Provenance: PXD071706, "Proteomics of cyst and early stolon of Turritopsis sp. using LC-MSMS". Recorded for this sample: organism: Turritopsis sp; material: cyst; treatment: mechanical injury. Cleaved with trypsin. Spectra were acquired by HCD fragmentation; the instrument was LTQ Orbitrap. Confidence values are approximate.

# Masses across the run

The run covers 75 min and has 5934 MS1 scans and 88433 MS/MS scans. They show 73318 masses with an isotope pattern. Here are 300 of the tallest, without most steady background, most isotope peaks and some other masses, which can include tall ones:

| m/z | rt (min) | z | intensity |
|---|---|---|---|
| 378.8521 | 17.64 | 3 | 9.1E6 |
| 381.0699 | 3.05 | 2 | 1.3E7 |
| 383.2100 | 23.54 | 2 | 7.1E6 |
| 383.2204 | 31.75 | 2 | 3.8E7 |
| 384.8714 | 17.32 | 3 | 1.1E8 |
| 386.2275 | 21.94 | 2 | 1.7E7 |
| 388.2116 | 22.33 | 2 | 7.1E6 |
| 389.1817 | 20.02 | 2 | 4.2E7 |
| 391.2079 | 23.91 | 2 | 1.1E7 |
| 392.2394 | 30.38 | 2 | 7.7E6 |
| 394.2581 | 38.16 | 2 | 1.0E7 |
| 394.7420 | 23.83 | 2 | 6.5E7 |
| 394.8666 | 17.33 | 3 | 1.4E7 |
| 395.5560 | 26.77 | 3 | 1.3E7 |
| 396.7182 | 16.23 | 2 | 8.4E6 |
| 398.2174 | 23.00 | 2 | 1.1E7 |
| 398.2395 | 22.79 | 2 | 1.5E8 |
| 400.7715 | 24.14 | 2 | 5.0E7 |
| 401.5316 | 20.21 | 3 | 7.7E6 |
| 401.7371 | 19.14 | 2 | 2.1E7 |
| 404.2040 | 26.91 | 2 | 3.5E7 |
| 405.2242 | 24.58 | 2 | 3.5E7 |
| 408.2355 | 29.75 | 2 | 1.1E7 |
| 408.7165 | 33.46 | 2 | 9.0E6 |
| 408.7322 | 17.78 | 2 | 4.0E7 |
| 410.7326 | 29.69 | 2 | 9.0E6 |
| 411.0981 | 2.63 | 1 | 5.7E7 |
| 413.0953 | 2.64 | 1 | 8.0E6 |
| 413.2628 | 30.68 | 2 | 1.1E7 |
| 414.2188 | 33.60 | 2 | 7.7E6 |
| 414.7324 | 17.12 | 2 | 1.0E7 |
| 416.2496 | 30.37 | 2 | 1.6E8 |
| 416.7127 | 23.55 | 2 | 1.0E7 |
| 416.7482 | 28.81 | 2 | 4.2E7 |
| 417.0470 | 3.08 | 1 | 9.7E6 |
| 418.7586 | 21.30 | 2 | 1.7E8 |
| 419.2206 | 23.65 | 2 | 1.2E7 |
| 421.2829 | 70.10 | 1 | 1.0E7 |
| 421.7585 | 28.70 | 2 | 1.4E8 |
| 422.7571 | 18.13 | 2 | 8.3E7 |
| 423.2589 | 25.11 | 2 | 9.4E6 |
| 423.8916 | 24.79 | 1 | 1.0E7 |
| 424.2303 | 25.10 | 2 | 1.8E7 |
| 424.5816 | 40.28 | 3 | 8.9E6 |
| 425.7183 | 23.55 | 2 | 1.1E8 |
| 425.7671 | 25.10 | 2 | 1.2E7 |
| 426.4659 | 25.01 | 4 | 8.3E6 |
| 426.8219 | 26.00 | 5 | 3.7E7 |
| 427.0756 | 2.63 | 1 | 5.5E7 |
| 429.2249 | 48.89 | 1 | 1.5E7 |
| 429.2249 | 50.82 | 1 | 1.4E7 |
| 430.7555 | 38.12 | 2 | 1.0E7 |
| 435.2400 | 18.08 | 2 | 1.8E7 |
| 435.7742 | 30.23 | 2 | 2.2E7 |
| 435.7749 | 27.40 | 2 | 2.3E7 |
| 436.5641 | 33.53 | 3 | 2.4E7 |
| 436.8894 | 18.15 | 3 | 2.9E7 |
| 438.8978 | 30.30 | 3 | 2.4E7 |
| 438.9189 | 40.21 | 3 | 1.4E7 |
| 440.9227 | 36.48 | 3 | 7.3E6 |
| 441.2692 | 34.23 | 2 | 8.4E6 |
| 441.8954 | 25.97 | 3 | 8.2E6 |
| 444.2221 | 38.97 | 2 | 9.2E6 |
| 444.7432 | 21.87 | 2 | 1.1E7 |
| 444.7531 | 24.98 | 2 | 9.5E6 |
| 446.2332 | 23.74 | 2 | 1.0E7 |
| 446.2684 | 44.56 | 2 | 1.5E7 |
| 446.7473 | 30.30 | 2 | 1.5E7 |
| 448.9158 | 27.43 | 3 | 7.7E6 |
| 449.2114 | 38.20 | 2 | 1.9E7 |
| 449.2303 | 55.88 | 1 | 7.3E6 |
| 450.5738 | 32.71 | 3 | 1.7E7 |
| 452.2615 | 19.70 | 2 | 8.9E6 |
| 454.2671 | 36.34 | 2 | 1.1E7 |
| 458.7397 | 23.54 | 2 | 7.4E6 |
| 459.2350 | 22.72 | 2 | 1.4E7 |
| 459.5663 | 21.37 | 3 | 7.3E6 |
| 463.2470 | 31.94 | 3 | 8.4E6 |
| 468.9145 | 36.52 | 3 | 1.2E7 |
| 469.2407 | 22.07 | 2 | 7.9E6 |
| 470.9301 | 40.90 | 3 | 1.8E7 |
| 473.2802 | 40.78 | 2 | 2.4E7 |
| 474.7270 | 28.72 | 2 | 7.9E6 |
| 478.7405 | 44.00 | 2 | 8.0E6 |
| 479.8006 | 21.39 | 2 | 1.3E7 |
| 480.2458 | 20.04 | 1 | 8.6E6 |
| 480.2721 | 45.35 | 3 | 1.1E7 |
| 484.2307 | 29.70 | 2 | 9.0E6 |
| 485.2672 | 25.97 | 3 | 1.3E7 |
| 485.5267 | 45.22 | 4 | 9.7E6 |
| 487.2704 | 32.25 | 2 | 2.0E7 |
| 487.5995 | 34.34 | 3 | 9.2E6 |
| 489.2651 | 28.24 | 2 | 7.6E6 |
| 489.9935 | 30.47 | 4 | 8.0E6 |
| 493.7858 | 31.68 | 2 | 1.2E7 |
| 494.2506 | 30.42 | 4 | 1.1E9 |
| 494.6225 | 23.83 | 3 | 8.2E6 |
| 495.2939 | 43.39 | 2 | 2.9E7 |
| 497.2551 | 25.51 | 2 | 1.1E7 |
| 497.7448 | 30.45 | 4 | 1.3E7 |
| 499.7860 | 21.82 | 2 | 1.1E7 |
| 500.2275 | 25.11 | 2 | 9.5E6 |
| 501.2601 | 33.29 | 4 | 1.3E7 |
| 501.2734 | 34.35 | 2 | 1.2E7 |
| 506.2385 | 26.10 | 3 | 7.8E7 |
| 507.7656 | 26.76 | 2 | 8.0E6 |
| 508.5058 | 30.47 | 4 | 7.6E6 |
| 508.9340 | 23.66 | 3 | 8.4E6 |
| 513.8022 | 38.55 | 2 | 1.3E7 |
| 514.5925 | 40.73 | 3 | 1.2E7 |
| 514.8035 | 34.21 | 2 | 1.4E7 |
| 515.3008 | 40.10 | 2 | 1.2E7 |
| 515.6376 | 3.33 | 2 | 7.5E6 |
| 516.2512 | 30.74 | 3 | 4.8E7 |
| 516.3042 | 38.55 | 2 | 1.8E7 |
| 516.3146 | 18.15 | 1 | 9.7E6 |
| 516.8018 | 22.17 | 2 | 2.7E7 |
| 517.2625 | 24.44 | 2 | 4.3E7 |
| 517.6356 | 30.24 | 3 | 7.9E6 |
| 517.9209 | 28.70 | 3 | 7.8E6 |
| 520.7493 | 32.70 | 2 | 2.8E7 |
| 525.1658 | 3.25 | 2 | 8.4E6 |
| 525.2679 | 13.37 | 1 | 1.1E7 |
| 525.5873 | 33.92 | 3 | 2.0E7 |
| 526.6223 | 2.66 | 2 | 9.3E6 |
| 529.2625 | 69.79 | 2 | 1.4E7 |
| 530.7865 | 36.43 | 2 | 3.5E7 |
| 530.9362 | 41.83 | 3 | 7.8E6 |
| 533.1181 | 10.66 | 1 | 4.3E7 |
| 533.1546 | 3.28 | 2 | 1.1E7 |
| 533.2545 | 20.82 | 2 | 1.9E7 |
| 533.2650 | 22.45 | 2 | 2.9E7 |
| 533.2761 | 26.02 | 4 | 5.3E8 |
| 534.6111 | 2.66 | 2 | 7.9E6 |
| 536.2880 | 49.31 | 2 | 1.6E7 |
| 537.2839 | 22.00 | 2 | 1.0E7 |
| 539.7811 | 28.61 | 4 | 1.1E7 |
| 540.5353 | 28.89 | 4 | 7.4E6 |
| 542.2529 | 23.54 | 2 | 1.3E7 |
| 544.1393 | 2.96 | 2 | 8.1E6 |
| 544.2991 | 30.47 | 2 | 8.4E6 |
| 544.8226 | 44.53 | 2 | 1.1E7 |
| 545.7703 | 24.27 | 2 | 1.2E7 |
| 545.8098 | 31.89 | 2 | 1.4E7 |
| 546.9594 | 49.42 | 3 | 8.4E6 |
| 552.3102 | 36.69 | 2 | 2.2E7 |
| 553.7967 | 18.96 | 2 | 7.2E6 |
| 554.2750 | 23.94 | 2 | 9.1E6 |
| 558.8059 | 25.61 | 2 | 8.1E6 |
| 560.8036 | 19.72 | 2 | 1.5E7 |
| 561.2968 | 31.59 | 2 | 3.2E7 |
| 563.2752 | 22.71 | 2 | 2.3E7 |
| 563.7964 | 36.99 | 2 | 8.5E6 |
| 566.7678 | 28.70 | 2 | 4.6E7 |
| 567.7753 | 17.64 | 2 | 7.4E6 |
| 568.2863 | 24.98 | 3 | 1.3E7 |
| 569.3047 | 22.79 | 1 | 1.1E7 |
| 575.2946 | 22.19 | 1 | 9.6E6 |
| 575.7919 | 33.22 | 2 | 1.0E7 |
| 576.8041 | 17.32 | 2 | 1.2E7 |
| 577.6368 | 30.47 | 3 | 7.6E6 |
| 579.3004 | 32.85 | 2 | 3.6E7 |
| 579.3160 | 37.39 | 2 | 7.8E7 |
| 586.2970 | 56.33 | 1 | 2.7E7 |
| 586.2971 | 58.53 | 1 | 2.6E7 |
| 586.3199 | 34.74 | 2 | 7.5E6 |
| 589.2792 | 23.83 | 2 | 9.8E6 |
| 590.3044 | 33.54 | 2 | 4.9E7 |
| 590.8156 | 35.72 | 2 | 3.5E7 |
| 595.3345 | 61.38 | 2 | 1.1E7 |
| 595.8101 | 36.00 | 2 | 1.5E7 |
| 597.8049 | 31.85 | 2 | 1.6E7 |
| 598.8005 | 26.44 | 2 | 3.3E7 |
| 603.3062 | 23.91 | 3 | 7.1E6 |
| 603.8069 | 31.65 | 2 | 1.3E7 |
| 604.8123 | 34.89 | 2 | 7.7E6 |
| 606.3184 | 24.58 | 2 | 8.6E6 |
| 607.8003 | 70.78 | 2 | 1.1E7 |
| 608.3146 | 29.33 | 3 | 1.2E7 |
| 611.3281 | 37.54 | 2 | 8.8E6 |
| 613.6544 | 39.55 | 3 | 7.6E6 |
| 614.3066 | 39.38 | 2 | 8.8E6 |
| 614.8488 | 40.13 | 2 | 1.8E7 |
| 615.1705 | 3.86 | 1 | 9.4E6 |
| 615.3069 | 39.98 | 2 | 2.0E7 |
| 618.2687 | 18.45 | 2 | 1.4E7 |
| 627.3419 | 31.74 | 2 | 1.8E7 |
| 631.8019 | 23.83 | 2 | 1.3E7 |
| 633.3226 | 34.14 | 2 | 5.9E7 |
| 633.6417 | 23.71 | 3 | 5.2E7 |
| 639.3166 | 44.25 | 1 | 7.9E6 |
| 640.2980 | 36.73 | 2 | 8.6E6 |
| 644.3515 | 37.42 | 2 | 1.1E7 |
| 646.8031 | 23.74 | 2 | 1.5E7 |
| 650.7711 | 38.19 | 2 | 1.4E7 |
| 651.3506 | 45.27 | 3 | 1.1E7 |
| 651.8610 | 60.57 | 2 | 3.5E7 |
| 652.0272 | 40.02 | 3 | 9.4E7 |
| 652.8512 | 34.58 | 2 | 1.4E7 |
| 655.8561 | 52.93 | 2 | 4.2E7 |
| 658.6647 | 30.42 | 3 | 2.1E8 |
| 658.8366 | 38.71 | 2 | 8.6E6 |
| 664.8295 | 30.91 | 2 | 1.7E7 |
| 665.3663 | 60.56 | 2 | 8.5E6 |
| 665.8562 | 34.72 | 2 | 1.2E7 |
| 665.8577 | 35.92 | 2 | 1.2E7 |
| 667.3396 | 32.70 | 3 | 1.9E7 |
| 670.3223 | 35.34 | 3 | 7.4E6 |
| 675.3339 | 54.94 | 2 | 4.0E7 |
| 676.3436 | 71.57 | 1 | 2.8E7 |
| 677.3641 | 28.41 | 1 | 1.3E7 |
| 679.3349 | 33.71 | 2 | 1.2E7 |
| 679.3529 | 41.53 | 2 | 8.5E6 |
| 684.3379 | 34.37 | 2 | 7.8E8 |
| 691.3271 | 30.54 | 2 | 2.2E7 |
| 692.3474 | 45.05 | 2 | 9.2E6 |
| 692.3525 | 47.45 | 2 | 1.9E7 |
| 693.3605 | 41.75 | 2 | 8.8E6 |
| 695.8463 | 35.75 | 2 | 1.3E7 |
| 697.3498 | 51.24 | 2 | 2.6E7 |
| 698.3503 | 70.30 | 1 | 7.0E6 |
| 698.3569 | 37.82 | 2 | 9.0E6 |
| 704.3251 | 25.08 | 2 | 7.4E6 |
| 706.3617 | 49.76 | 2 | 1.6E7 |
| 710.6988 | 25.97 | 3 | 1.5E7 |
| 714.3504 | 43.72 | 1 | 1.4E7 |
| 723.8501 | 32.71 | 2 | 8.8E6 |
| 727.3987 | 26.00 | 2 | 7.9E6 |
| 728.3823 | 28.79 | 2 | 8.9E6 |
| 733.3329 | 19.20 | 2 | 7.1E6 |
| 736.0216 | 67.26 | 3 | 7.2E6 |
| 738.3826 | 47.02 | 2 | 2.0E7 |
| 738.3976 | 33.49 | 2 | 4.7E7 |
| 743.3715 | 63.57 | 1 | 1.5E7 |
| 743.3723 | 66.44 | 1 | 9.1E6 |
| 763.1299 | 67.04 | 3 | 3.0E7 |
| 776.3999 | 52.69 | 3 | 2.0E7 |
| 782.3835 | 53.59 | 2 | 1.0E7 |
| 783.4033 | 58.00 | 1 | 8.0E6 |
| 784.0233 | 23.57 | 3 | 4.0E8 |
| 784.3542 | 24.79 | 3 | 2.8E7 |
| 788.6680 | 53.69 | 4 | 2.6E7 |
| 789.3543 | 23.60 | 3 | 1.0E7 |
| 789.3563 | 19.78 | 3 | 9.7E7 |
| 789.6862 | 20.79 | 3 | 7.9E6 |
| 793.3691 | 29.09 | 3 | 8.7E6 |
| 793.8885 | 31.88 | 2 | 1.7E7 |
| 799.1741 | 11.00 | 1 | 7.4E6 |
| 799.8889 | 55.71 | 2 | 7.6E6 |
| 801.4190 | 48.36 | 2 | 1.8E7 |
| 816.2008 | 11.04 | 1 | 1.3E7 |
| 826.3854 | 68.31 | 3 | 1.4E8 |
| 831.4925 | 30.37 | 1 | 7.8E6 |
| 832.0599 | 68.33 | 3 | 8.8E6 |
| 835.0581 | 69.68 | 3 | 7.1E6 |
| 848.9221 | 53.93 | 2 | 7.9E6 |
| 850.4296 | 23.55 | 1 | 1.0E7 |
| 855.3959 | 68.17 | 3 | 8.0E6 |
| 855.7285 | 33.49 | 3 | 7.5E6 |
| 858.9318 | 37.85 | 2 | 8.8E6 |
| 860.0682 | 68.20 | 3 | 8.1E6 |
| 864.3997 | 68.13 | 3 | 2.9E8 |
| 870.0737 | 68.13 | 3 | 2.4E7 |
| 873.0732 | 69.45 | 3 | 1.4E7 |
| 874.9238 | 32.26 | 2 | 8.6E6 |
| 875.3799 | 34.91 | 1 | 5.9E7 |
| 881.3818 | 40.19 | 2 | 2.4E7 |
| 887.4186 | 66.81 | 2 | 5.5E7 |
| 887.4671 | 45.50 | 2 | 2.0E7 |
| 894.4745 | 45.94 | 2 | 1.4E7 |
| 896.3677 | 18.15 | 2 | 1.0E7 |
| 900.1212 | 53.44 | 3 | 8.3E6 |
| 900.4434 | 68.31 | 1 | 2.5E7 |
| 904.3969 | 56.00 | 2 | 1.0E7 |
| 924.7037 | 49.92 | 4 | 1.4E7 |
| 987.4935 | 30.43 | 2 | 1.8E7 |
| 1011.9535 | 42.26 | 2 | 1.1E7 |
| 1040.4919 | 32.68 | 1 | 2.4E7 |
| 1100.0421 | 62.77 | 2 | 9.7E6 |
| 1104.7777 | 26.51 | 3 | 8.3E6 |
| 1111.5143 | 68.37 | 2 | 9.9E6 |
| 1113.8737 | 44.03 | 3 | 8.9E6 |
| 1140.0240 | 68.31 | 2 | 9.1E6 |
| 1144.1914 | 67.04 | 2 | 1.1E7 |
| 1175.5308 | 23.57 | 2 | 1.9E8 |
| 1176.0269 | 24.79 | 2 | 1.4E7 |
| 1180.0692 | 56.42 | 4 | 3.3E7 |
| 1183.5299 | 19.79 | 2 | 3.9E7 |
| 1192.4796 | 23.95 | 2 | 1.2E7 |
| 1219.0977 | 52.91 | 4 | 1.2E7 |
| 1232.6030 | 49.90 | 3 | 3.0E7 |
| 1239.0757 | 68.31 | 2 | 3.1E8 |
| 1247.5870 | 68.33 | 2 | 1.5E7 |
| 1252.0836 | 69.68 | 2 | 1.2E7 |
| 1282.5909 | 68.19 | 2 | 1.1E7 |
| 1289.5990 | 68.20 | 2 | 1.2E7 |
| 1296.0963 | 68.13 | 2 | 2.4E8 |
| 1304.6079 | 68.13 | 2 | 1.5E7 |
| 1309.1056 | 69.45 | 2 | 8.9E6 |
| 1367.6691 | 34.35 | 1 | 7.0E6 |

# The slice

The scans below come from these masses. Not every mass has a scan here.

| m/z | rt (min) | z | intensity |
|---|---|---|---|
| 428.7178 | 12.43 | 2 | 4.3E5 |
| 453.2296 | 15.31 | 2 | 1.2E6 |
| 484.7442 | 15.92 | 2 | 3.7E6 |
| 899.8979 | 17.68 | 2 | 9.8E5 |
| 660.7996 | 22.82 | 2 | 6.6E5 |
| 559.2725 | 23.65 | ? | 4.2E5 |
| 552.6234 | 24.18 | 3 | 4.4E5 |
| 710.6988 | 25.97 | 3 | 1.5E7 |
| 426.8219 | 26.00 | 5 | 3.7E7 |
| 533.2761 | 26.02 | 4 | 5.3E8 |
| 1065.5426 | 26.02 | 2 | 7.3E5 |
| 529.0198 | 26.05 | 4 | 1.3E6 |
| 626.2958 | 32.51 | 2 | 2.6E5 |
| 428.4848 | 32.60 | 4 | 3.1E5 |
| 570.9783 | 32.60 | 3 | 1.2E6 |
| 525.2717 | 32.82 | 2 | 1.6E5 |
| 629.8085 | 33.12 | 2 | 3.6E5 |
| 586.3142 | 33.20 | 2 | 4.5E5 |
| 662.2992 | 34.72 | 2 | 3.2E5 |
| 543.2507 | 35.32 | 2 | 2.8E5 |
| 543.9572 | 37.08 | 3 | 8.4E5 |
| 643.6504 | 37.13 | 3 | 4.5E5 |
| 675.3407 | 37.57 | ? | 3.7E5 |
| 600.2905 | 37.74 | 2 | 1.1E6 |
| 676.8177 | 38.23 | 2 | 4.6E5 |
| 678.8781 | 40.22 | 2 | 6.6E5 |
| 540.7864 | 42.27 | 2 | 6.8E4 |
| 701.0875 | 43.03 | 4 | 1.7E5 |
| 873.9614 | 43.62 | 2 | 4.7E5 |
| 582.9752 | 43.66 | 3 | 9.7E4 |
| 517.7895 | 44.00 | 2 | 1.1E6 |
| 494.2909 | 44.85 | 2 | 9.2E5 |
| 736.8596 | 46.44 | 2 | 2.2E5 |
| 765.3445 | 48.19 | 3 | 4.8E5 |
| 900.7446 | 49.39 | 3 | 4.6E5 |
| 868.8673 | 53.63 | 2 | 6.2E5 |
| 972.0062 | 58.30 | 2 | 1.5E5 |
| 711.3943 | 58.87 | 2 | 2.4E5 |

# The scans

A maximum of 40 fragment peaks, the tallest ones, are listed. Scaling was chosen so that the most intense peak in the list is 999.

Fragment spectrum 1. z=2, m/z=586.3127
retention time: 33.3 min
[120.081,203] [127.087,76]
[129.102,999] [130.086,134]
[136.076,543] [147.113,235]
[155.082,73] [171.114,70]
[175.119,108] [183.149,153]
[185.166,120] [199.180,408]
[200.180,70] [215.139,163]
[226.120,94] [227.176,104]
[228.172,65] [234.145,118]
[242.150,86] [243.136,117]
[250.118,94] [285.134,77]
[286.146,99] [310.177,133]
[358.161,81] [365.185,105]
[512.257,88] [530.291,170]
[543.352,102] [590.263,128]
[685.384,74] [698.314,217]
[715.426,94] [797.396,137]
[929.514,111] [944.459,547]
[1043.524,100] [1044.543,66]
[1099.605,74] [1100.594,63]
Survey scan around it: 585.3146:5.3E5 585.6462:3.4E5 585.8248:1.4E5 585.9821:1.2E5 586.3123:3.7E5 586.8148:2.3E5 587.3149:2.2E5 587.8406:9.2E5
Best hit: KVFVGEFMSK
Conf.: very high
Next best: none
Assigned peaks: immonium F at 120.081 | y1-H2O at 129.102 | y1-NH3 at 130.086 | y1 at 147.113 | b2 at 228.172 | y2 at 234.145 | y3 at 365.185 | y4 at 512.257 | y6 at 698.314 | y7 at 797.396 | y8 at 944.459 | y9 at 1043.524

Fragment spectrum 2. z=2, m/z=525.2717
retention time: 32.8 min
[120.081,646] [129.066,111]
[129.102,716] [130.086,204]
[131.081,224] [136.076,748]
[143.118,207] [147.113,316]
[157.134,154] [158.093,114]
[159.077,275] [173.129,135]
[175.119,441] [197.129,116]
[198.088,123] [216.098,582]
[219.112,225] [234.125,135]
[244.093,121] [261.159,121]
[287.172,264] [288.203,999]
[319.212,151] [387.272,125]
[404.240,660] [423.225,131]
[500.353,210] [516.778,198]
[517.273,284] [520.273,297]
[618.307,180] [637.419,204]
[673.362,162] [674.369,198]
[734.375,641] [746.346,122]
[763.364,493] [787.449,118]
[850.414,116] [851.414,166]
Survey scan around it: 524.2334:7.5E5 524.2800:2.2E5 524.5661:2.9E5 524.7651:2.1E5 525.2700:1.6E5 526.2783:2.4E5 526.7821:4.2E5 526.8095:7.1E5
Best hit: ASGVVDPEFK picked at isotope +1
Conf.: very high
Next best: none
Assigned peaks: immonium F at 120.081 | y1-H2O at 129.102 | y1-NH3 at 130.086 | a2 at 131.081 | y1 at 147.113 | b2 at 159.077 | b3-H2O at 198.088 | b3 at 216.098 | y3 at 423.225 | y4 at 520.273 | y6 at 734.375

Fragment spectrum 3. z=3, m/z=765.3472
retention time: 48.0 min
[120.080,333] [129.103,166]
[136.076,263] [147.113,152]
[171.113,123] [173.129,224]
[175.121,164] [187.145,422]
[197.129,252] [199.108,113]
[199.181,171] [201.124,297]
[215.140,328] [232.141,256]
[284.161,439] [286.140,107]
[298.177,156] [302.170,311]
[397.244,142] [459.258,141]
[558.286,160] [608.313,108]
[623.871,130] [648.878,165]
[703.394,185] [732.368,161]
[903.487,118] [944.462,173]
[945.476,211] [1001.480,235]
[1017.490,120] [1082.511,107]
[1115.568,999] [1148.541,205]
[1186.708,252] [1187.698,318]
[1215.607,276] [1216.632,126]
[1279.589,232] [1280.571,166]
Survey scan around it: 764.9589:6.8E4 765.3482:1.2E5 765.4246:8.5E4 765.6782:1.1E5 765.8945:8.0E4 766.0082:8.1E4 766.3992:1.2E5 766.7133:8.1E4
Best hit: MNGDSPYHIMFGPDIC[+57.0215]GPGTK
Conf.: high
Next best: none
Assigned peaks: immonium F at 120.080 | y1-H2O at 129.103 | immonium Y at 136.076 | y1 at 147.113 | y5 at 459.258 | y7 at 732.368 | y9 at 944.462 | y10 at 1001.480 | y11 at 1148.541 | y12 at 1279.589

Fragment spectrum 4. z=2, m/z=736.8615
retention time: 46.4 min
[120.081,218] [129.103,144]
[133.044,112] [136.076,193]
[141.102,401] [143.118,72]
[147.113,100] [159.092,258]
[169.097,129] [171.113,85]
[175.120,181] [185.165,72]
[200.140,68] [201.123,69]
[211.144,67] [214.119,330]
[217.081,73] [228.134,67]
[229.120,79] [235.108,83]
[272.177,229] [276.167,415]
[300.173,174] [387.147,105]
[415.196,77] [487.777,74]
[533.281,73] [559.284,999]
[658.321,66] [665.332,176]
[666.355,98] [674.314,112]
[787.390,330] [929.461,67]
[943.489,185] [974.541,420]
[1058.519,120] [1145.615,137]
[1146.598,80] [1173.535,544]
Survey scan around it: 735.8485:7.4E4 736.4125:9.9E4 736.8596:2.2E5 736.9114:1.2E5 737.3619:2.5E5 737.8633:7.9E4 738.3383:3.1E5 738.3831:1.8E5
Best hit: unidentified

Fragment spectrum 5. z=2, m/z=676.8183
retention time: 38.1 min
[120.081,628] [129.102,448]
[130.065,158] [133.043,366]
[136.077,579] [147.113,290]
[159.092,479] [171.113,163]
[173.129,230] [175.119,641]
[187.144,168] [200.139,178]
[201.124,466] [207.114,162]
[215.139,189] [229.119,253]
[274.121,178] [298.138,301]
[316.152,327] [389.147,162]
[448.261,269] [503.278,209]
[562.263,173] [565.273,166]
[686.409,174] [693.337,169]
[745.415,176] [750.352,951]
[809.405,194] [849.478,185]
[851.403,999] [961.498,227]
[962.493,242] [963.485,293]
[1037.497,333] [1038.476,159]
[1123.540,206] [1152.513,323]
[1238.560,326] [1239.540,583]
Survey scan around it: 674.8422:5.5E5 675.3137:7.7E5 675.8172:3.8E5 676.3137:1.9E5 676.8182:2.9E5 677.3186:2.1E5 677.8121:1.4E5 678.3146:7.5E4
Best hit: ISDWTGQFQDR
Conf.: very high
Next best: none
Assigned peaks: immonium F at 120.081 | immonium W at 159.092 | a2 at 173.129 | y1 at 175.119 | b2 at 201.124 | b3-H2O at 298.138 | b3 at 316.152 | SDW internal at 389.147 | y4 at 565.273 | y5 at 693.337 | y6 at 750.352 | y7 at 851.403 | y8 at 1037.497 | y9 at 1152.513 | y10 at 1239.540

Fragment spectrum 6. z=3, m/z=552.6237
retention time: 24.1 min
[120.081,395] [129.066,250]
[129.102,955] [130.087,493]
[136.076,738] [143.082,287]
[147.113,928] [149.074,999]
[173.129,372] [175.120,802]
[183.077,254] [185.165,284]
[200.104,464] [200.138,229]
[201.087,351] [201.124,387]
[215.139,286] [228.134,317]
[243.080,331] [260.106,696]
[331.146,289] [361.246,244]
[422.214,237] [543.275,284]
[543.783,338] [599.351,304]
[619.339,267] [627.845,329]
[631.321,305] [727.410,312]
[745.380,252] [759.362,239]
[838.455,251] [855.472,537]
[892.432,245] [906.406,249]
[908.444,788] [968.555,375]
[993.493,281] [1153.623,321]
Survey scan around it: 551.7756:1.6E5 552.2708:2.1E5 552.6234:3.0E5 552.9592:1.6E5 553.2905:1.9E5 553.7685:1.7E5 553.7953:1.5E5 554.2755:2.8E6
Best hit: MQAATGQLQQTHTLK
Conf.: very high
Next best: none
Assigned peaks: y1-H2O at 129.102 | y1-NH3 at 130.087 | y1 at 147.113 | b2-NH3 at 243.080 | b2 at 260.106 | b3 at 331.146 | y3 at 361.246 | y5 at 599.351 | y11-NH3 2+ at 619.339 | y11 2+ at 627.845 | y6 at 727.410 | y7 at 855.472 | y8 at 968.555 | y10 at 1153.623

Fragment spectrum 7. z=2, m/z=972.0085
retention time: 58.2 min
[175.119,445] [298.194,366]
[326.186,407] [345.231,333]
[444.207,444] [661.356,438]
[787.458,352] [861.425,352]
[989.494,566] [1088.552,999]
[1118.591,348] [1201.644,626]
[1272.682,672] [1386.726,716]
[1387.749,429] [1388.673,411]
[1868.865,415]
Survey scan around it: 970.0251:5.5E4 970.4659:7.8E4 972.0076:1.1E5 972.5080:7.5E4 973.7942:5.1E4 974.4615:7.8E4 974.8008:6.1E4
Best hit: ISGADINAIVQEAGMQAVR
Conf.: very high
Next best: none
Assigned peaks: y1 at 175.119 | y3 at 345.231 | b5 at 444.207 | y6 at 661.356 | y8 at 861.425 | y9 at 989.494 | y10 at 1088.552 | y11 at 1201.644 | y12 at 1272.682 | y13 at 1386.726

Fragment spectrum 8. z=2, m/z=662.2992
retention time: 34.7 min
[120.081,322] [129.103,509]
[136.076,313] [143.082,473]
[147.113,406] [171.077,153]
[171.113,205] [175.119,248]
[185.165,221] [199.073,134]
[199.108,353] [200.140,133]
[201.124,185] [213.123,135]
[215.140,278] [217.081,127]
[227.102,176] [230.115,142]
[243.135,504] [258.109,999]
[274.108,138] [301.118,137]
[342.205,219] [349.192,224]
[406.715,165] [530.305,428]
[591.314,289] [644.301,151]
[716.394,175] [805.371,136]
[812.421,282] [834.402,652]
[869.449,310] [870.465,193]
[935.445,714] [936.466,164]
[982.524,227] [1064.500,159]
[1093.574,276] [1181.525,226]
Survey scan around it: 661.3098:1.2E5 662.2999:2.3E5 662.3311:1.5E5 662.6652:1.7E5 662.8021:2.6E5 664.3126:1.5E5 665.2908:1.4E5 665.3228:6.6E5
Best hit: AADMTGADIEAMK
Conf.: very high
Next best: none
Assigned peaks: y1-H2O at 129.103 | b2 at 143.082 | y1 at 147.113 | a3 at 230.115 | b3 at 258.109 | y3 at 349.192 | y5 at 591.314 | y8 at 834.402 | y9 at 935.445 | y11 at 1181.525

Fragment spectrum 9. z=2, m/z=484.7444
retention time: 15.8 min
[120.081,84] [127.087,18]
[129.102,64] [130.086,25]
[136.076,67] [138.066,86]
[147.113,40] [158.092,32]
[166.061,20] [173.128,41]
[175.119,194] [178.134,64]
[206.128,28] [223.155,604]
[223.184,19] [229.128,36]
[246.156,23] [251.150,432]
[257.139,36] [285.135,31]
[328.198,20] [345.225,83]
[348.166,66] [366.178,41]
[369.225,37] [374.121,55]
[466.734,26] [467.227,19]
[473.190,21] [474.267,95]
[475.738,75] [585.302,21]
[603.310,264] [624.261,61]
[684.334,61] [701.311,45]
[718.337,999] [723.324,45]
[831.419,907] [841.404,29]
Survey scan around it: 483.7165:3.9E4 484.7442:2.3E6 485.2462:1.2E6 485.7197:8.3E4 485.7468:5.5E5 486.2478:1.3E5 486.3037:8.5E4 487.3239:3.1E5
Best hit: HLDEEVAR
Conf.: very high
Next best: none
Assigned peaks: y1-NH3 at 158.092 | y1 at 175.119 | a2 at 223.155 | y2-NH3 at 229.128 | y2 at 246.156 | b2 at 251.150 | y3-NH3 at 328.198 | y3 at 345.225 | b3-H2O at 348.166 | b3 at 366.178 | DEE internal at 374.121 | DEEV internal at 473.190 | y4 at 474.267 | p-H2O 2+ at 475.738 | y5-H2O at 585.302 | y5 at 603.310 | b5 at 624.261 | y6-NH3 at 701.311 | y6 at 718.337 | b6 at 723.324 | y7 at 831.419

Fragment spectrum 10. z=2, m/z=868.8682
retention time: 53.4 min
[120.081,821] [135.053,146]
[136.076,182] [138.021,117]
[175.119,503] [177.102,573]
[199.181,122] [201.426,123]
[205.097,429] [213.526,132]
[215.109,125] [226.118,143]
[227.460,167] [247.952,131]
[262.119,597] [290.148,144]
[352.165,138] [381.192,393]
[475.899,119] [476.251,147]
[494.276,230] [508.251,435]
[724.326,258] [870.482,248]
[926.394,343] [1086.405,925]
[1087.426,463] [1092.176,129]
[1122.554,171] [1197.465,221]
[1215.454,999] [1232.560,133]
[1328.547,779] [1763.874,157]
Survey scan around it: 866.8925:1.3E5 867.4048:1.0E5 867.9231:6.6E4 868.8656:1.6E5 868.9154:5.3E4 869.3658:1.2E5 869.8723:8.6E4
Best hit: GFGFLEC[+57.0215]SSEDFADR
Conf.: very high
Next best: none
Assigned peaks: immonium F at 120.081 | y1 at 175.119 | a2 at 177.102 | b2 at 205.097 | b3 at 262.119 | y2 at 290.148 | FGF internal at 352.165 | y4 at 508.251 | y8 at 926.394 | y9 at 1086.405 | y10-H2O at 1197.465 | y10 at 1215.454 | y11 at 1328.547

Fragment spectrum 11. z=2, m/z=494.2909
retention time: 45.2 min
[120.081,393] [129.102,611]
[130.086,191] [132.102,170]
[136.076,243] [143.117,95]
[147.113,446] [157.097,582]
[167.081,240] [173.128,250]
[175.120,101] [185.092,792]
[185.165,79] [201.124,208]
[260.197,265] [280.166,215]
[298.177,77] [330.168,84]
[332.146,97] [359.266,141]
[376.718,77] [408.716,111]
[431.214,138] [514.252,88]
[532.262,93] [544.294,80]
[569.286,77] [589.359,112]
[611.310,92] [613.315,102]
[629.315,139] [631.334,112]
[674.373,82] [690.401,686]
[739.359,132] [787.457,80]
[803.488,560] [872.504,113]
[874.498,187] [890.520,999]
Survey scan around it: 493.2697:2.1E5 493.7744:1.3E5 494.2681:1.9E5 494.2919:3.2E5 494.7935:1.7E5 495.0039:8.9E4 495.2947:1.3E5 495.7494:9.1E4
Best hit: PSITTEVLK
Conf.: very high
Next best: none
Assigned peaks: y1-H2O at 129.102 | y1-NH3 at 130.086 | y1 at 147.113 | a2 at 157.097 | b2-H2O at 167.081 | SI-CO internal at 173.128 | b2 at 185.092 | SI internal at 201.124 | y2 at 260.197 | b3-H2O at 280.166 | b3 at 298.177 | TEV internal at 330.168 | TTE internal at 332.146 | y3 at 359.266 | TTEV internal at 431.214 | y5 at 589.359 | b6-H2O at 611.310 | b6 at 629.315 | y6 at 690.401 | y7 at 803.488 | y8-H2O at 872.504 | y8 at 890.520

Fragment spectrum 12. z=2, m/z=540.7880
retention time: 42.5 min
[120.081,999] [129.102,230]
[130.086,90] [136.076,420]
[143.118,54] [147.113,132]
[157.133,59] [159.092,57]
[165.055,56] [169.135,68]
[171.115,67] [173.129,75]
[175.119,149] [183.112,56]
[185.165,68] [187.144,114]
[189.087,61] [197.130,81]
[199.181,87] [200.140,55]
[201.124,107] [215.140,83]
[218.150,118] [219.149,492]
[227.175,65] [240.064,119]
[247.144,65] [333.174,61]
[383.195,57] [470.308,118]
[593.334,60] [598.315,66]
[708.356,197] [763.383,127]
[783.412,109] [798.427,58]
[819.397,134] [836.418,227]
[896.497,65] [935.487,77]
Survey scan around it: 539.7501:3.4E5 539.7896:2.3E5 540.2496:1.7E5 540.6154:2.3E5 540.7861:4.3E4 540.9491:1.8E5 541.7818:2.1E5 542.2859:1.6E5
Best hit: unidentified

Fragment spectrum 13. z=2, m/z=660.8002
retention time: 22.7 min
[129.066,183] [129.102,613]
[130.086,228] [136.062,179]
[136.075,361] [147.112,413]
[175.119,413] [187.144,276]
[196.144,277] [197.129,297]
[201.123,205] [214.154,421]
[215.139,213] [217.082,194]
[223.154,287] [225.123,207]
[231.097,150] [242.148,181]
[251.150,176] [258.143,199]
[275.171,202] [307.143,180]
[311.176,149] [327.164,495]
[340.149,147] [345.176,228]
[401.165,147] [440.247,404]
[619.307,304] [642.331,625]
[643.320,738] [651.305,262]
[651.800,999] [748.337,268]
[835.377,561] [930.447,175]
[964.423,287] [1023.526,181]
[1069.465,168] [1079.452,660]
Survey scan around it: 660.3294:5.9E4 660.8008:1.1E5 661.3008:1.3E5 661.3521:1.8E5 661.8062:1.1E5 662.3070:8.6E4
Best hit: QLDESEEEVSR
Conf.: very high
Next best: none
Assigned peaks: y1 at 175.119 | a2 at 214.154 | b2-NH3 at 225.123 | b2 at 242.148 | b3-NH3 at 340.149 | y5 at 619.307 | p-H2O 2+ at 651.800 | y6 at 748.337 | y7 at 835.377 | y8 at 964.423 | y9 at 1079.452

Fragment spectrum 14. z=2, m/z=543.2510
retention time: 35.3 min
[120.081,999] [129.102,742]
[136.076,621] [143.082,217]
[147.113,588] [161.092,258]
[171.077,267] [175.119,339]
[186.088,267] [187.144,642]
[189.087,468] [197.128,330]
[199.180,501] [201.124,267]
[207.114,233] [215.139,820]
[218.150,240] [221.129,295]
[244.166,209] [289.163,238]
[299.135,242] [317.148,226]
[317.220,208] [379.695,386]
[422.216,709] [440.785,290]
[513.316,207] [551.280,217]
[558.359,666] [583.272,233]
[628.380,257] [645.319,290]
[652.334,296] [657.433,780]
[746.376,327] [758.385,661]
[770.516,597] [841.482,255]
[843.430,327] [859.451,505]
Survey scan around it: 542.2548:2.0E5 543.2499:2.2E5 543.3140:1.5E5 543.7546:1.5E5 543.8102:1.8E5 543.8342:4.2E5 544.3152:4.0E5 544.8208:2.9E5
Best hit: DGNFTAFADK
Conf.: high
Next best: none
Assigned peaks: immonium F at 120.081 | y1-H2O at 129.102 | y1 at 147.113 | y5 at 551.280 | y6 at 652.334

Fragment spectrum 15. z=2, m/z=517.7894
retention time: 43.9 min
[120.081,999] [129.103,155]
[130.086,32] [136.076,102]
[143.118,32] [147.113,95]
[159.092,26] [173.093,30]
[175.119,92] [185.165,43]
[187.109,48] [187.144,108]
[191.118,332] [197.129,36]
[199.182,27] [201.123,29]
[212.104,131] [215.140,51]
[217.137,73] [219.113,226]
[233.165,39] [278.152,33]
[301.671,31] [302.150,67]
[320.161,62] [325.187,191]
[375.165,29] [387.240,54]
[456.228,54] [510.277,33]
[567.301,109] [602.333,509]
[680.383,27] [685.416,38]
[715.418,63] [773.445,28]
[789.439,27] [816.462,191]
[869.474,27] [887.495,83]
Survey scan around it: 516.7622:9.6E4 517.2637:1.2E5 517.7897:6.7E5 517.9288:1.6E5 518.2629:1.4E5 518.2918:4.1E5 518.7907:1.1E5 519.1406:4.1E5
Best hit: FATLPNIMK
Conf.: very high
Next best: none
Assigned peaks: immonium F at 120.081 | y1-H2O at 129.103 | y1-NH3 at 130.086 | y1 at 147.113 | AT internal at 173.093 | TL-CO internal at 187.144 | a2 at 191.118 | TL-H2O internal at 197.129 | PN internal at 212.104 | TL internal at 215.140 | b2 at 219.113 | y2 at 278.152 | y5 2+ at 301.671 | b3-H2O at 302.150 | b3 at 320.161 | LPN internal at 325.187 | PNIM internal at 456.228 | y5 at 602.333 | y6 at 715.418 | y7 at 816.462 | y8 at 887.495

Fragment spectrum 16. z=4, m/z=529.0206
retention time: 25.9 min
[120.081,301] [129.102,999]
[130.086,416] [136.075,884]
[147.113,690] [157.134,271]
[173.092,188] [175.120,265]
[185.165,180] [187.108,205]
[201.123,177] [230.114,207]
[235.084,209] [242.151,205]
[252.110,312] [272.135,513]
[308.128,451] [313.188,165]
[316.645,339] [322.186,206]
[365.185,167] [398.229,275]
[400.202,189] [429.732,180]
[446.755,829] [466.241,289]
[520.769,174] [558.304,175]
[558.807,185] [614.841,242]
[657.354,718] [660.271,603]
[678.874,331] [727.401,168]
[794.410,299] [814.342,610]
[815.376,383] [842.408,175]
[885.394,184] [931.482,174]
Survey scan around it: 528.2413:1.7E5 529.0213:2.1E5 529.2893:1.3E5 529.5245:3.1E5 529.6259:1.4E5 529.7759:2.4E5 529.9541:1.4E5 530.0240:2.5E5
Best hit: RDQN[-17.0265]YPGAIAIHHPNVAEK
Conf.: low
Next best: RDQ[-17.0265]NYPGAIAIHHPNVAEK, very low
Positional isomers that this scan does not fully resolve.
Assigned peaks for the leading candidate: y1-H2O at 129.102 | y1-NH3 at 130.086 | immonium Y at 136.075 | y1 at 147.113 | GAI internal at 242.151 | b2 at 272.135 | GAIA internal at 313.188 | AIH internal at 322.186 | y8 2+ at 466.241 | y10 2+ at 558.304 | y10 2+ isotope at 558.807 | y11 2+ at 614.841 | y6 at 657.354 | b5 at 660.271 | y13 2+ at 678.874 | y14 2+ at 727.401 | y7 at 794.410 | b7 at 814.342 | b8 at 885.394 | y8 at 931.482

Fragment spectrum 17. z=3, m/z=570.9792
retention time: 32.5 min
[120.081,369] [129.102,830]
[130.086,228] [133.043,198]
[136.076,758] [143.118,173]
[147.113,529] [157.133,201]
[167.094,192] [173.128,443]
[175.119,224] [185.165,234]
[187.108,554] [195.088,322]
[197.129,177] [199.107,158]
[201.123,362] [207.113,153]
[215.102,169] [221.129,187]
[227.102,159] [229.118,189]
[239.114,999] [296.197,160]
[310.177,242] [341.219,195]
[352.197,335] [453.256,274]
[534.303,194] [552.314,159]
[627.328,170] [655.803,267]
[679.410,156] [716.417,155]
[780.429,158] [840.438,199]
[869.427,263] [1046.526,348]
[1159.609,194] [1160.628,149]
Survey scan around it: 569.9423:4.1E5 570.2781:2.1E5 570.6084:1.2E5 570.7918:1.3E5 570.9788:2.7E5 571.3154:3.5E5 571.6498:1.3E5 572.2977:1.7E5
Best hit: THLTVIDTNGHVLYK
Conf.: very high
Next best: none
Assigned peaks: y1-H2O at 129.102 | y1-NH3 at 130.086 | immonium Y at 136.076 | y1 at 147.113 | b2 at 239.114 | y2 at 310.177 | b3 at 352.197 | b5-H2O at 534.303 | b5 at 552.314 | y6 at 716.417 | b7 at 780.429 | y9 at 1046.526 | y10 at 1159.609

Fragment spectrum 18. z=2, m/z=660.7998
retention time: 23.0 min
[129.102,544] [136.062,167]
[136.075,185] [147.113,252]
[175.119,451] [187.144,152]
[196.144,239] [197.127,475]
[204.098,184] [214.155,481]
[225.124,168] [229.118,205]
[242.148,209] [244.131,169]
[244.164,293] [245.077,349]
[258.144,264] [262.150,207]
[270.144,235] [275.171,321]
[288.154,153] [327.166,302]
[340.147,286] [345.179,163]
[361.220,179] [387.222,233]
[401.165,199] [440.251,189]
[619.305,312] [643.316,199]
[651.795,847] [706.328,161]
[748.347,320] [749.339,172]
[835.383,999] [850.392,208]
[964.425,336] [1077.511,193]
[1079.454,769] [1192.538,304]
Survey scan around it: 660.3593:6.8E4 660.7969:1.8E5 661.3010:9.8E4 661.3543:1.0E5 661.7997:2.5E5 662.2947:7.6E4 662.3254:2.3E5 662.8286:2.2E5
The same precursor as scan 13 and at about the same time. Recurring here: that scan's b2, y1, y5, y6, y7, y8 and y9.
Best hit: QLDESEEEVSR
Conf.: very high
Next best: none
Assigned peaks: y1 at 175.119 | a2 at 214.155 | b2-NH3 at 225.124 | LD internal at 229.118 | b2 at 242.148 | DE internal at 245.077 | y2 at 262.150 | b3-NH3 at 340.147 | y3 at 361.220 | y5 at 619.305 | p-H2O 2+ at 651.795 | y6 at 748.347 | y7 at 835.383 | y8 at 964.425 | y9 at 1079.454 | y10 at 1192.538

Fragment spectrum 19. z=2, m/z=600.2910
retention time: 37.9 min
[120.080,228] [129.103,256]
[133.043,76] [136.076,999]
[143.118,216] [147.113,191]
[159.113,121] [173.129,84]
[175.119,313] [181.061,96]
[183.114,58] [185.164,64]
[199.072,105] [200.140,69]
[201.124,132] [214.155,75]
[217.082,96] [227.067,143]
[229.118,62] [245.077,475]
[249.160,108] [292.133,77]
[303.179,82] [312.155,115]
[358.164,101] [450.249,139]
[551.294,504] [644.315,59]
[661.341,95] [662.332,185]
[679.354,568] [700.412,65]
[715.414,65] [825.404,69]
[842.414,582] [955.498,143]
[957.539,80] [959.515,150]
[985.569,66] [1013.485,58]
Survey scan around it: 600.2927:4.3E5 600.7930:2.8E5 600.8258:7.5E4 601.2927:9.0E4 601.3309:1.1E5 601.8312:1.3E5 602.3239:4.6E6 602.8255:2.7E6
Best hit: EDLYQTFQR
Conf.: very high
Next best: none
Assigned peaks: immonium F at 120.080 | immonium Y at 136.076 | y1 at 175.119 | DL-CO internal at 201.124 | a2 at 217.082 | b2-H2O at 227.067 | DL internal at 229.118 | b2 at 245.077 | y2 at 303.179 | b3 at 358.164 | y3 at 450.249 | y4 at 551.294 | y5-H2O at 661.341 | y5-NH3 at 662.332 | y5 at 679.354 | y6-NH3 at 825.404 | y6 at 842.414 | y7 at 955.498

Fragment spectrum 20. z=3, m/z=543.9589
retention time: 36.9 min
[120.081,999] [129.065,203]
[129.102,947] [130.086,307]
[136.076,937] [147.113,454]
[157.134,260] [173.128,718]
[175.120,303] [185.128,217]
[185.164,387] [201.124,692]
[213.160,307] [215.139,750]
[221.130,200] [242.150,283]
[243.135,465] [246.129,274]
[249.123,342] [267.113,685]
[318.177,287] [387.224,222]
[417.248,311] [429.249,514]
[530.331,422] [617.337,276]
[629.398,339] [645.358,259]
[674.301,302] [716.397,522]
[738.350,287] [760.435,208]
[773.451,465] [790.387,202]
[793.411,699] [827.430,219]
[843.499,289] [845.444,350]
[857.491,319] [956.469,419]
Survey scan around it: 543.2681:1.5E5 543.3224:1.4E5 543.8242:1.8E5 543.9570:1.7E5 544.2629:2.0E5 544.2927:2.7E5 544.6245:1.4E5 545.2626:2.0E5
Best hit: VKDTN[+0.9840]DVPMVLVGNK
Conf.: moderate
Next best: VKDSEDVPMVLVGNK, very low
Assigned peaks for the leading candidate: y1-H2O at 129.102 | y1-NH3 at 130.086 | y1 at 147.113 | y3 at 318.177 | y4 at 417.248 | y8 2+ at 429.249 | y5 at 530.331 | y6 at 629.398 | b6 at 674.301 | y7 at 760.435 | y8 at 857.491

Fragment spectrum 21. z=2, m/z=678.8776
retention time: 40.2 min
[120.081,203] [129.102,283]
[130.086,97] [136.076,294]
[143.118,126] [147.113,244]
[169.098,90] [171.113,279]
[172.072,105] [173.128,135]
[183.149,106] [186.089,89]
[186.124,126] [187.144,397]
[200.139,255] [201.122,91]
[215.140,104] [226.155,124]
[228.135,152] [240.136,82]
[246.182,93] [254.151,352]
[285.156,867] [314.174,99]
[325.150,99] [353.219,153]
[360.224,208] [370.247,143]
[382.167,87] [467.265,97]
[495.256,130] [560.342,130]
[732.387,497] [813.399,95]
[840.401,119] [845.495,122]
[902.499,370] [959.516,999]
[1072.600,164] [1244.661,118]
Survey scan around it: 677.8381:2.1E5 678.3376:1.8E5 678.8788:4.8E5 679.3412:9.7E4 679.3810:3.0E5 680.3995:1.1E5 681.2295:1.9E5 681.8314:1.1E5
Best hit: IGNLGGLGDTVNVK
Conf.: very high
Next best: none
Assigned peaks: y1-H2O at 129.102 | y1-NH3 at 130.086 | a2 at 143.118 | y1 at 147.113 | b2 at 171.113 | GN internal at 172.072 | TV-CO internal at 173.128 | NL-CO internal at 200.139 | TV internal at 201.122 | NL internal at 228.135 | y2 at 246.182 | b3 at 285.156 | y3 at 360.224 | b6-NH3 at 495.256 | y5 at 560.342 | y7 at 732.387 | y9 at 902.499 | y10 at 959.516 | y11 at 1072.600

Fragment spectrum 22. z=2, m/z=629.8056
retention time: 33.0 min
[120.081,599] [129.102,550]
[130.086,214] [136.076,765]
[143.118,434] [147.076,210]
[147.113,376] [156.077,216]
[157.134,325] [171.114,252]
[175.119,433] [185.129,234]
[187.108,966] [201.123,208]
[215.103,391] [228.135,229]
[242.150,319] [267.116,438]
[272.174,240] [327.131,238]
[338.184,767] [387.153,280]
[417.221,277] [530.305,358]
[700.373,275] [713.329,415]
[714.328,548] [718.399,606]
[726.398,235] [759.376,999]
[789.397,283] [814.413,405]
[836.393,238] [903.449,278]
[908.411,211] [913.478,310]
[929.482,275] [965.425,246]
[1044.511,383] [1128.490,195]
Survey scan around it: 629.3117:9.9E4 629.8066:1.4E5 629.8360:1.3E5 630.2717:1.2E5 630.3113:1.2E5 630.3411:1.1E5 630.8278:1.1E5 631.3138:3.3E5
Best hit: DVDGLNEVNAGR
Conf.: very high
Next best: none
Assigned peaks: y1 at 175.119 | a2 at 187.108 | b2 at 215.103 | b4 at 387.153 | y4 at 417.221 | y7 at 759.376 | y9 at 929.482 | y10 at 1044.511

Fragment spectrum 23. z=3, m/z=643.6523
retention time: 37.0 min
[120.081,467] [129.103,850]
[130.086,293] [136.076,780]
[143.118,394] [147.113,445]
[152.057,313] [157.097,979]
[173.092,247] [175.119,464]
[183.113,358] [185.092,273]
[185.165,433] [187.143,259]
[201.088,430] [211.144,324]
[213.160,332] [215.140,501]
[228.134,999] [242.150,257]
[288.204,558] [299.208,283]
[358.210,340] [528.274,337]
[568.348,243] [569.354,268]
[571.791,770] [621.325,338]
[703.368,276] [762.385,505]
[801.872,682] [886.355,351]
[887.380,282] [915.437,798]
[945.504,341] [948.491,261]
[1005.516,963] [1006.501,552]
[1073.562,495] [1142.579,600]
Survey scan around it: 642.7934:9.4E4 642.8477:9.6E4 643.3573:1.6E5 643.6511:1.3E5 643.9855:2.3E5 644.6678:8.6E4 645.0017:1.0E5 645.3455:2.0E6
Best hit: VGAVDMDVHGSVGGPYNVR
Conf.: very high
Next best: none
Assigned peaks: a2 at 129.103 | immonium Y at 136.076 | b2 at 157.097 | y1 at 175.119 | b3 at 228.134 | y11 2+ at 571.791 | y12 2+ at 621.325 | y7 at 762.385 | y15 2+ at 801.872 | y18 2+ at 915.437 | y9 at 948.491 | y10 at 1005.516 | y11 at 1142.579

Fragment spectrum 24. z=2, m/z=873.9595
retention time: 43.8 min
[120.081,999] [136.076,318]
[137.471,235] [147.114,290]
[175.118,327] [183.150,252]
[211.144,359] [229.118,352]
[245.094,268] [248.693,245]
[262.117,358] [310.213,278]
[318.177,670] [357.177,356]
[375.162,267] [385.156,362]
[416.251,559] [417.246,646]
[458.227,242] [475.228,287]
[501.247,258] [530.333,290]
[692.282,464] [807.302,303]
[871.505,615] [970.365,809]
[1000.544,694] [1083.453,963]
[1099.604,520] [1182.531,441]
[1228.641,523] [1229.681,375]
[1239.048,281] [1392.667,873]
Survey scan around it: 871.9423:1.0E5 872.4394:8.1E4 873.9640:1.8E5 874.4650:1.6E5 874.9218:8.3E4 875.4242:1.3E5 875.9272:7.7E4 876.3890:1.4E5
Best hit: FNGTVEVEGGNLIVNGK
Conf.: very high
Next best: none
Assigned peaks: immonium F at 120.081 | y1 at 147.114 | VE internal at 229.118 | b2-NH3 at 245.094 | b2 at 262.117 | y3 at 318.177 | y4 at 417.246 | b5-H2O at 501.247 | y5 at 530.333 | y9 at 871.505 | y10 at 1000.544 | y11 at 1099.604 | y12 at 1228.641

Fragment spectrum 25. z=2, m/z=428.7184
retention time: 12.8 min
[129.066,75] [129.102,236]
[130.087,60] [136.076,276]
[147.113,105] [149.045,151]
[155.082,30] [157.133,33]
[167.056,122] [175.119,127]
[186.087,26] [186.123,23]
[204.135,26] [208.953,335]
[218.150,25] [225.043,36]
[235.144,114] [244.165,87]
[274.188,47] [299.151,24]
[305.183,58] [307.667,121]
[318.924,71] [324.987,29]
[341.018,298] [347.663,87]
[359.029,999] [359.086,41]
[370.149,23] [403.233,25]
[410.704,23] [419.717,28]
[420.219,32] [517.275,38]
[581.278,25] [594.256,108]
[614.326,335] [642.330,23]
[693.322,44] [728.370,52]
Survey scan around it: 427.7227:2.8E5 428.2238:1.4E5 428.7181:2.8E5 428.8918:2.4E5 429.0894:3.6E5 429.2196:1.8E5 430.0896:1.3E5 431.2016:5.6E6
Best hit: GANPNEVR
Conf.: high
Next best: none
Assigned peaks: b2 at 129.066 | y1 at 175.119 | y2 at 274.188 | y5-NH3 2+ at 299.151 | y5 2+ at 307.667 | y3 at 403.233 | p-H2O 2+ at 419.717 | y4 at 517.275 | y5 at 614.326 | y6 at 728.370

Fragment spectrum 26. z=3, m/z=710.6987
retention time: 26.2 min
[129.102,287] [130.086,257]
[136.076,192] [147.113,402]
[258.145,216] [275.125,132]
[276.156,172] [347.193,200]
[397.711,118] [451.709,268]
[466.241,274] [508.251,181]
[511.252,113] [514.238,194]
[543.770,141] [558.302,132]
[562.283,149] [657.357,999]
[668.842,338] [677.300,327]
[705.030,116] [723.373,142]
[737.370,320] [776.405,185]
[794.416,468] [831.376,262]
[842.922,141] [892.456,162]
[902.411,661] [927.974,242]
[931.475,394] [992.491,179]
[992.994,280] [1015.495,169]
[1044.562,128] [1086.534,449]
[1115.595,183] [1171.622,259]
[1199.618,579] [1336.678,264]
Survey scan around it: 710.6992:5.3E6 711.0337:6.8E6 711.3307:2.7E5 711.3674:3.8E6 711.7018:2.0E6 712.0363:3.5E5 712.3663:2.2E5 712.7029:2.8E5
Best hit: RDQNYPGAIAIHHPNVAEK
Conf.: very high
Next best: none
Assigned peaks: y1-H2O at 129.102 | y1-NH3 at 130.086 | immonium Y at 136.076 | y1 at 147.113 | y2-H2O at 258.145 | HH internal at 275.125 | y2 at 276.156 | y3 at 347.193 | y7 2+ at 397.711 | b8 2+ at 451.709 | y8 2+ at 466.241 | b9 2+ at 508.251 | PNVAE internal at 511.252 | b4 at 514.238 | b10 2+ at 543.770 | y10 2+ at 558.302 | y6 at 657.357 | b12 2+ at 668.842 | b5 at 677.300 | p-NH3 3+ at 705.030 | b13 2+ at 737.370 | y7-H2O at 776.405 | y7 at 794.416 | b7 at 831.376 | b15 2+ at 842.922 | b16 2+ at 892.456 | b8 at 902.411 | b17 2+ at 927.974 | y8 at 931.475 | b18 2+ at 992.491 | b18 2+ isotope at 992.994 | b9 at 1015.495 | y9 at 1044.562 | b10 at 1086.534 | y10 at 1115.595 | a11 at 1171.622 | b11 at 1199.618 | b12 at 1336.678

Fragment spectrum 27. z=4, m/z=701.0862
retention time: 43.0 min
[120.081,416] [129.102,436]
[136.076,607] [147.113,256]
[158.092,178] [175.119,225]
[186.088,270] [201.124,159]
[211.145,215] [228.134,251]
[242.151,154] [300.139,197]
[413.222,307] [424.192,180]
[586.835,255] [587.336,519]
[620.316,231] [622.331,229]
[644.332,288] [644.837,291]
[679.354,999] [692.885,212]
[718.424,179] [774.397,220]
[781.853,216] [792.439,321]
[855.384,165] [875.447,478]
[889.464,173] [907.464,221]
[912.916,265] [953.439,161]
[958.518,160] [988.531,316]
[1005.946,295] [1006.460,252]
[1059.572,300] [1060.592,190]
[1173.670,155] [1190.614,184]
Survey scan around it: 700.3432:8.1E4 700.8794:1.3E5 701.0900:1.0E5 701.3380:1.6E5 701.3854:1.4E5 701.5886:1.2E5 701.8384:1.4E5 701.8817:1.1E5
Best hit: HNTAPVLNGGYHGEDFNADLGGINYR
Conf.: high
Next best: none
Assigned peaks: immonium F at 120.081 | immonium Y at 136.076 | y1-NH3 at 158.092 | y1 at 175.119 | LGG internal at 228.134 | b4 at 424.192 | b6 at 620.316 | y5 at 622.331 | y6 at 679.354 | b15 2+ at 781.853 | y7 at 792.439 | b16 2+ at 855.384 | y8 at 907.464

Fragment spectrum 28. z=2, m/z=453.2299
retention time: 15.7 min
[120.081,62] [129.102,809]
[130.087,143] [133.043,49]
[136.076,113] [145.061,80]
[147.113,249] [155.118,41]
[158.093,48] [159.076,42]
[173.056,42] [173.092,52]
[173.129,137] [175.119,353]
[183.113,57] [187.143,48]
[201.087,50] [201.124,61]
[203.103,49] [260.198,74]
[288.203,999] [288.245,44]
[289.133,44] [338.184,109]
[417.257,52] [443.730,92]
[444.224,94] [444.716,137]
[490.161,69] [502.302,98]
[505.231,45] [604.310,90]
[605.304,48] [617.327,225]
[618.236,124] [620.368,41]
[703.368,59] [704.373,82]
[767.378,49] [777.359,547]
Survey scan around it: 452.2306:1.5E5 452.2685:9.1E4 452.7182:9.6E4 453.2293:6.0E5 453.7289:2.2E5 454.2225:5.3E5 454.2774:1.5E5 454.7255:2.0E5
Best hit: unassigned

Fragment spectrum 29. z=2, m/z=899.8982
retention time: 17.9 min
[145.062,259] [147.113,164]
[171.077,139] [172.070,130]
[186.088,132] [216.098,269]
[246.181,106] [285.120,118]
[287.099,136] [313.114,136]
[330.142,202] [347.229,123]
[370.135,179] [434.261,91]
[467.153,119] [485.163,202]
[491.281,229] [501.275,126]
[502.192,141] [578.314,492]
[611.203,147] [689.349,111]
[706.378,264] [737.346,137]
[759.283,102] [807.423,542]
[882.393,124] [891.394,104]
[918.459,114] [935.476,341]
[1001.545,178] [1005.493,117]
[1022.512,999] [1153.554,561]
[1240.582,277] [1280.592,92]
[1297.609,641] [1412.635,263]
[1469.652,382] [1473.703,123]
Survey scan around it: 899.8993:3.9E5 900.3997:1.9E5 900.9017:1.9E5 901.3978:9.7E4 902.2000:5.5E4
Best hit: SGANGDGSMSQTQSGSTVK
Conf.: very high
Next best: none
Assigned peaks: b2 at 145.062 | y1 at 147.113 | NG internal at 172.070 | AN internal at 186.088 | b3 at 216.098 | y2 at 246.181 | NGD internal at 287.099 | b4-NH3 at 313.114 | b4 at 330.142 | y3 at 347.229 | b5-NH3 at 370.135 | y4 at 434.261 | b6-NH3 at 485.163 | y5 at 491.281 | b6 at 502.192 | y6 at 578.314 | y7-NH3 at 689.349 | y7 at 706.378 | b9-H2O at 759.283 | y8 at 807.423 | p-NH3 2+ at 891.394 | y9-NH3 at 918.459 | y9 at 935.476 | y10-NH3 at 1005.493 | y10 at 1022.512 | y11 at 1153.554 | y12 at 1240.582 | y13-NH3 at 1280.592 | y13 at 1297.609 | y14 at 1412.635 | y15 at 1469.652

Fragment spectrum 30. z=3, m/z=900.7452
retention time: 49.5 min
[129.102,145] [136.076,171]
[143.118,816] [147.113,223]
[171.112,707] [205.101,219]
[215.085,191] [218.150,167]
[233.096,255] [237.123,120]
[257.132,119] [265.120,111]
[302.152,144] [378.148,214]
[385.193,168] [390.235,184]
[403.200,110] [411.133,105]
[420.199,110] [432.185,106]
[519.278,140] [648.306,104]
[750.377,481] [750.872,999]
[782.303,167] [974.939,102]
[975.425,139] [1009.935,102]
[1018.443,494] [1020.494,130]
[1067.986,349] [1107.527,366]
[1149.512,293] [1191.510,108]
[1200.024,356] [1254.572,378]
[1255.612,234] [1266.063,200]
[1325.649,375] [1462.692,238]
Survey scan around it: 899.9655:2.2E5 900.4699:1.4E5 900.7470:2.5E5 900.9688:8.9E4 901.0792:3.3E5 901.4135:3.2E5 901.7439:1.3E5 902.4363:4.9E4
Best hit: AVMTYVSC[+57.0215]YYHAFSSSQQAETAAK
Conf.: very high
Next best: none
Assigned peaks: y1-H2O at 129.102 | immonium Y at 136.076 | a2 at 143.118 | y1 at 147.113 | b2 at 171.112 | MT-CO internal at 205.101 | MT-H2O internal at 215.085 | y2 at 218.150 | MT internal at 233.096 | TY-CO internal at 237.123 | TY internal at 265.120 | b3 at 302.152 | b4-H2O at 385.193 | y4 at 390.235 | b4 at 403.200 | SC[+57.0215]Y internal at 411.133 | y5 at 519.278 | y17 2+ at 974.939 | y18-NH3 2+ at 1009.935 | y18 2+ at 1018.443 | y10 at 1020.494 | y19 2+ at 1067.986 | y11 at 1107.527 | y20 2+ at 1149.512 | y21-NH3 2+ at 1191.510 | y21 2+ at 1200.024 | y13 at 1325.649 | y14 at 1462.692

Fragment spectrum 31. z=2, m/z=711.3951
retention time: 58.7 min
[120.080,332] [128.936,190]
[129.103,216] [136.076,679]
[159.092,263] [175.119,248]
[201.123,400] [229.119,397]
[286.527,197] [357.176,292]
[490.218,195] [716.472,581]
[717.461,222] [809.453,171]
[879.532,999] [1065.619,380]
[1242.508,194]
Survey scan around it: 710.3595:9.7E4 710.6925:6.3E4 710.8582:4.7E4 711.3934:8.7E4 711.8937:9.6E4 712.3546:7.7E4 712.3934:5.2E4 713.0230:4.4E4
Best hit: LDQWYTTLLLR
Conf.: very high
Next best: none
Assigned peaks: immonium Y at 136.076 | immonium W at 159.092 | y1 at 175.119 | a2 at 201.123 | b2 at 229.119 | b3 at 357.176 | y6 at 716.472 | y7 at 879.532 | y8 at 1065.619

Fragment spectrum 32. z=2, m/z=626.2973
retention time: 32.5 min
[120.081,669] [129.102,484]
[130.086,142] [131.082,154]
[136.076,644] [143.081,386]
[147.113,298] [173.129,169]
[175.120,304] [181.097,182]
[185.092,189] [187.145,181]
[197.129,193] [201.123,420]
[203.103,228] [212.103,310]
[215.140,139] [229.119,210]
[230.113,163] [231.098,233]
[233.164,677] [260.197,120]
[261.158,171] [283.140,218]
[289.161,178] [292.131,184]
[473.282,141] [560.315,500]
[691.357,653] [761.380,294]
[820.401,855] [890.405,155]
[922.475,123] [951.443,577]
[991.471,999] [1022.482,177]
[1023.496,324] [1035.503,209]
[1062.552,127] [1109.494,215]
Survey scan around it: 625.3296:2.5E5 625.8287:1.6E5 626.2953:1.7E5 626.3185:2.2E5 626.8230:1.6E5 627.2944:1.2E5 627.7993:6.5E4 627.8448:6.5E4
Best hit: AASAMEMSAIGGR
Conf.: very high
Next best: none
Assigned peaks: b2 at 143.081 | y1 at 175.120 | b3-H2O at 212.103 | b3 at 230.113 | b4-H2O at 283.140 | y3 at 289.161 | y5 at 473.282 | y6 at 560.315 | y7 at 691.357 | y8 at 820.401 | y9 at 951.443 | y10 at 1022.482 | y11 at 1109.494

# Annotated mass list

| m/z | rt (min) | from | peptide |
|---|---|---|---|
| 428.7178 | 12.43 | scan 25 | GANPNEVR |
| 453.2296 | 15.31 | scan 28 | unknown |
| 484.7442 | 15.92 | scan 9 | HLDEEVAR |
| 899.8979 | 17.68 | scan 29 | SGANGDGSMSQTQSGSTVK |
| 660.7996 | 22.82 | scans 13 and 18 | QLDESEEEVSR |
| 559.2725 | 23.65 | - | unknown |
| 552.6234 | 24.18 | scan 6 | MQAATGQLQQTHTLK |
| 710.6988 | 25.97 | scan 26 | RDQNYPGAIAIHHPNVAEK |
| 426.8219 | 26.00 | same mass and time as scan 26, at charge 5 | RDQNYPGAIAIHHPNVAEK |
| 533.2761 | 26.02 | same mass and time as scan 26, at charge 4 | RDQNYPGAIAIHHPNVAEK |
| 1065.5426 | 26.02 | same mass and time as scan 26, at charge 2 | RDQNYPGAIAIHHPNVAEK |
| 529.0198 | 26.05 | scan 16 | RDQN[-17.0265]YPGAIAIHHPNVAEK (uncertain) |
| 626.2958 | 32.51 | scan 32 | AASAMEMSAIGGR |
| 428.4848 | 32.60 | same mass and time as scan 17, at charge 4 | THLTVIDTNGHVLYK |
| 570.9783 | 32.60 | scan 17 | THLTVIDTNGHVLYK |
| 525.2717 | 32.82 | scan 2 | ASGVVDPEFK picked at isotope +1 |
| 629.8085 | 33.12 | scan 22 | DVDGLNEVNAGR |
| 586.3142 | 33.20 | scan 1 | KVFVGEFMSK |
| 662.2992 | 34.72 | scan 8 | AADMTGADIEAMK |
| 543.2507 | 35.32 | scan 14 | DGNFTAFADK |
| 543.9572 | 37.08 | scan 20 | VKDTN[+0.9840]DVPMVLVGNK (uncertain) |
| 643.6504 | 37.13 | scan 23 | VGAVDMDVHGSVGGPYNVR |
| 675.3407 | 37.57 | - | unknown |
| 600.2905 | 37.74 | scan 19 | EDLYQTFQR |
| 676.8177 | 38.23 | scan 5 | ISDWTGQFQDR |
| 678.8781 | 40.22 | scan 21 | IGNLGGLGDTVNVK |
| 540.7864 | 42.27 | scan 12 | unknown |
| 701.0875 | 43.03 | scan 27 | HNTAPVLNGGYHGEDFNADLGGINYR |
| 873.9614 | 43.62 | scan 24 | FNGTVEVEGGNLIVNGK |
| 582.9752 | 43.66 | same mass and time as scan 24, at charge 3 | FNGTVEVEGGNLIVNGK |
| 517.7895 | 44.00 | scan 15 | FATLPNIMK |
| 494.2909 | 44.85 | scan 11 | PSITTEVLK |
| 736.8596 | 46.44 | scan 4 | unknown |
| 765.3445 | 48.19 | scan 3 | MNGDSPYHIMFGPDIC[+57.0215]GPGTK |
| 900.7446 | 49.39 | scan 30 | AVMTYVSC[+57.0215]YYHAFSSSQQAETAAK |
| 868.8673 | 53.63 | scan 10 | GFGFLEC[+57.0215]SSEDFADR |
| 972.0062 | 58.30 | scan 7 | ISGADINAIVQEAGMQAVR |
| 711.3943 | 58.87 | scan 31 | LDQWYTTLLLR |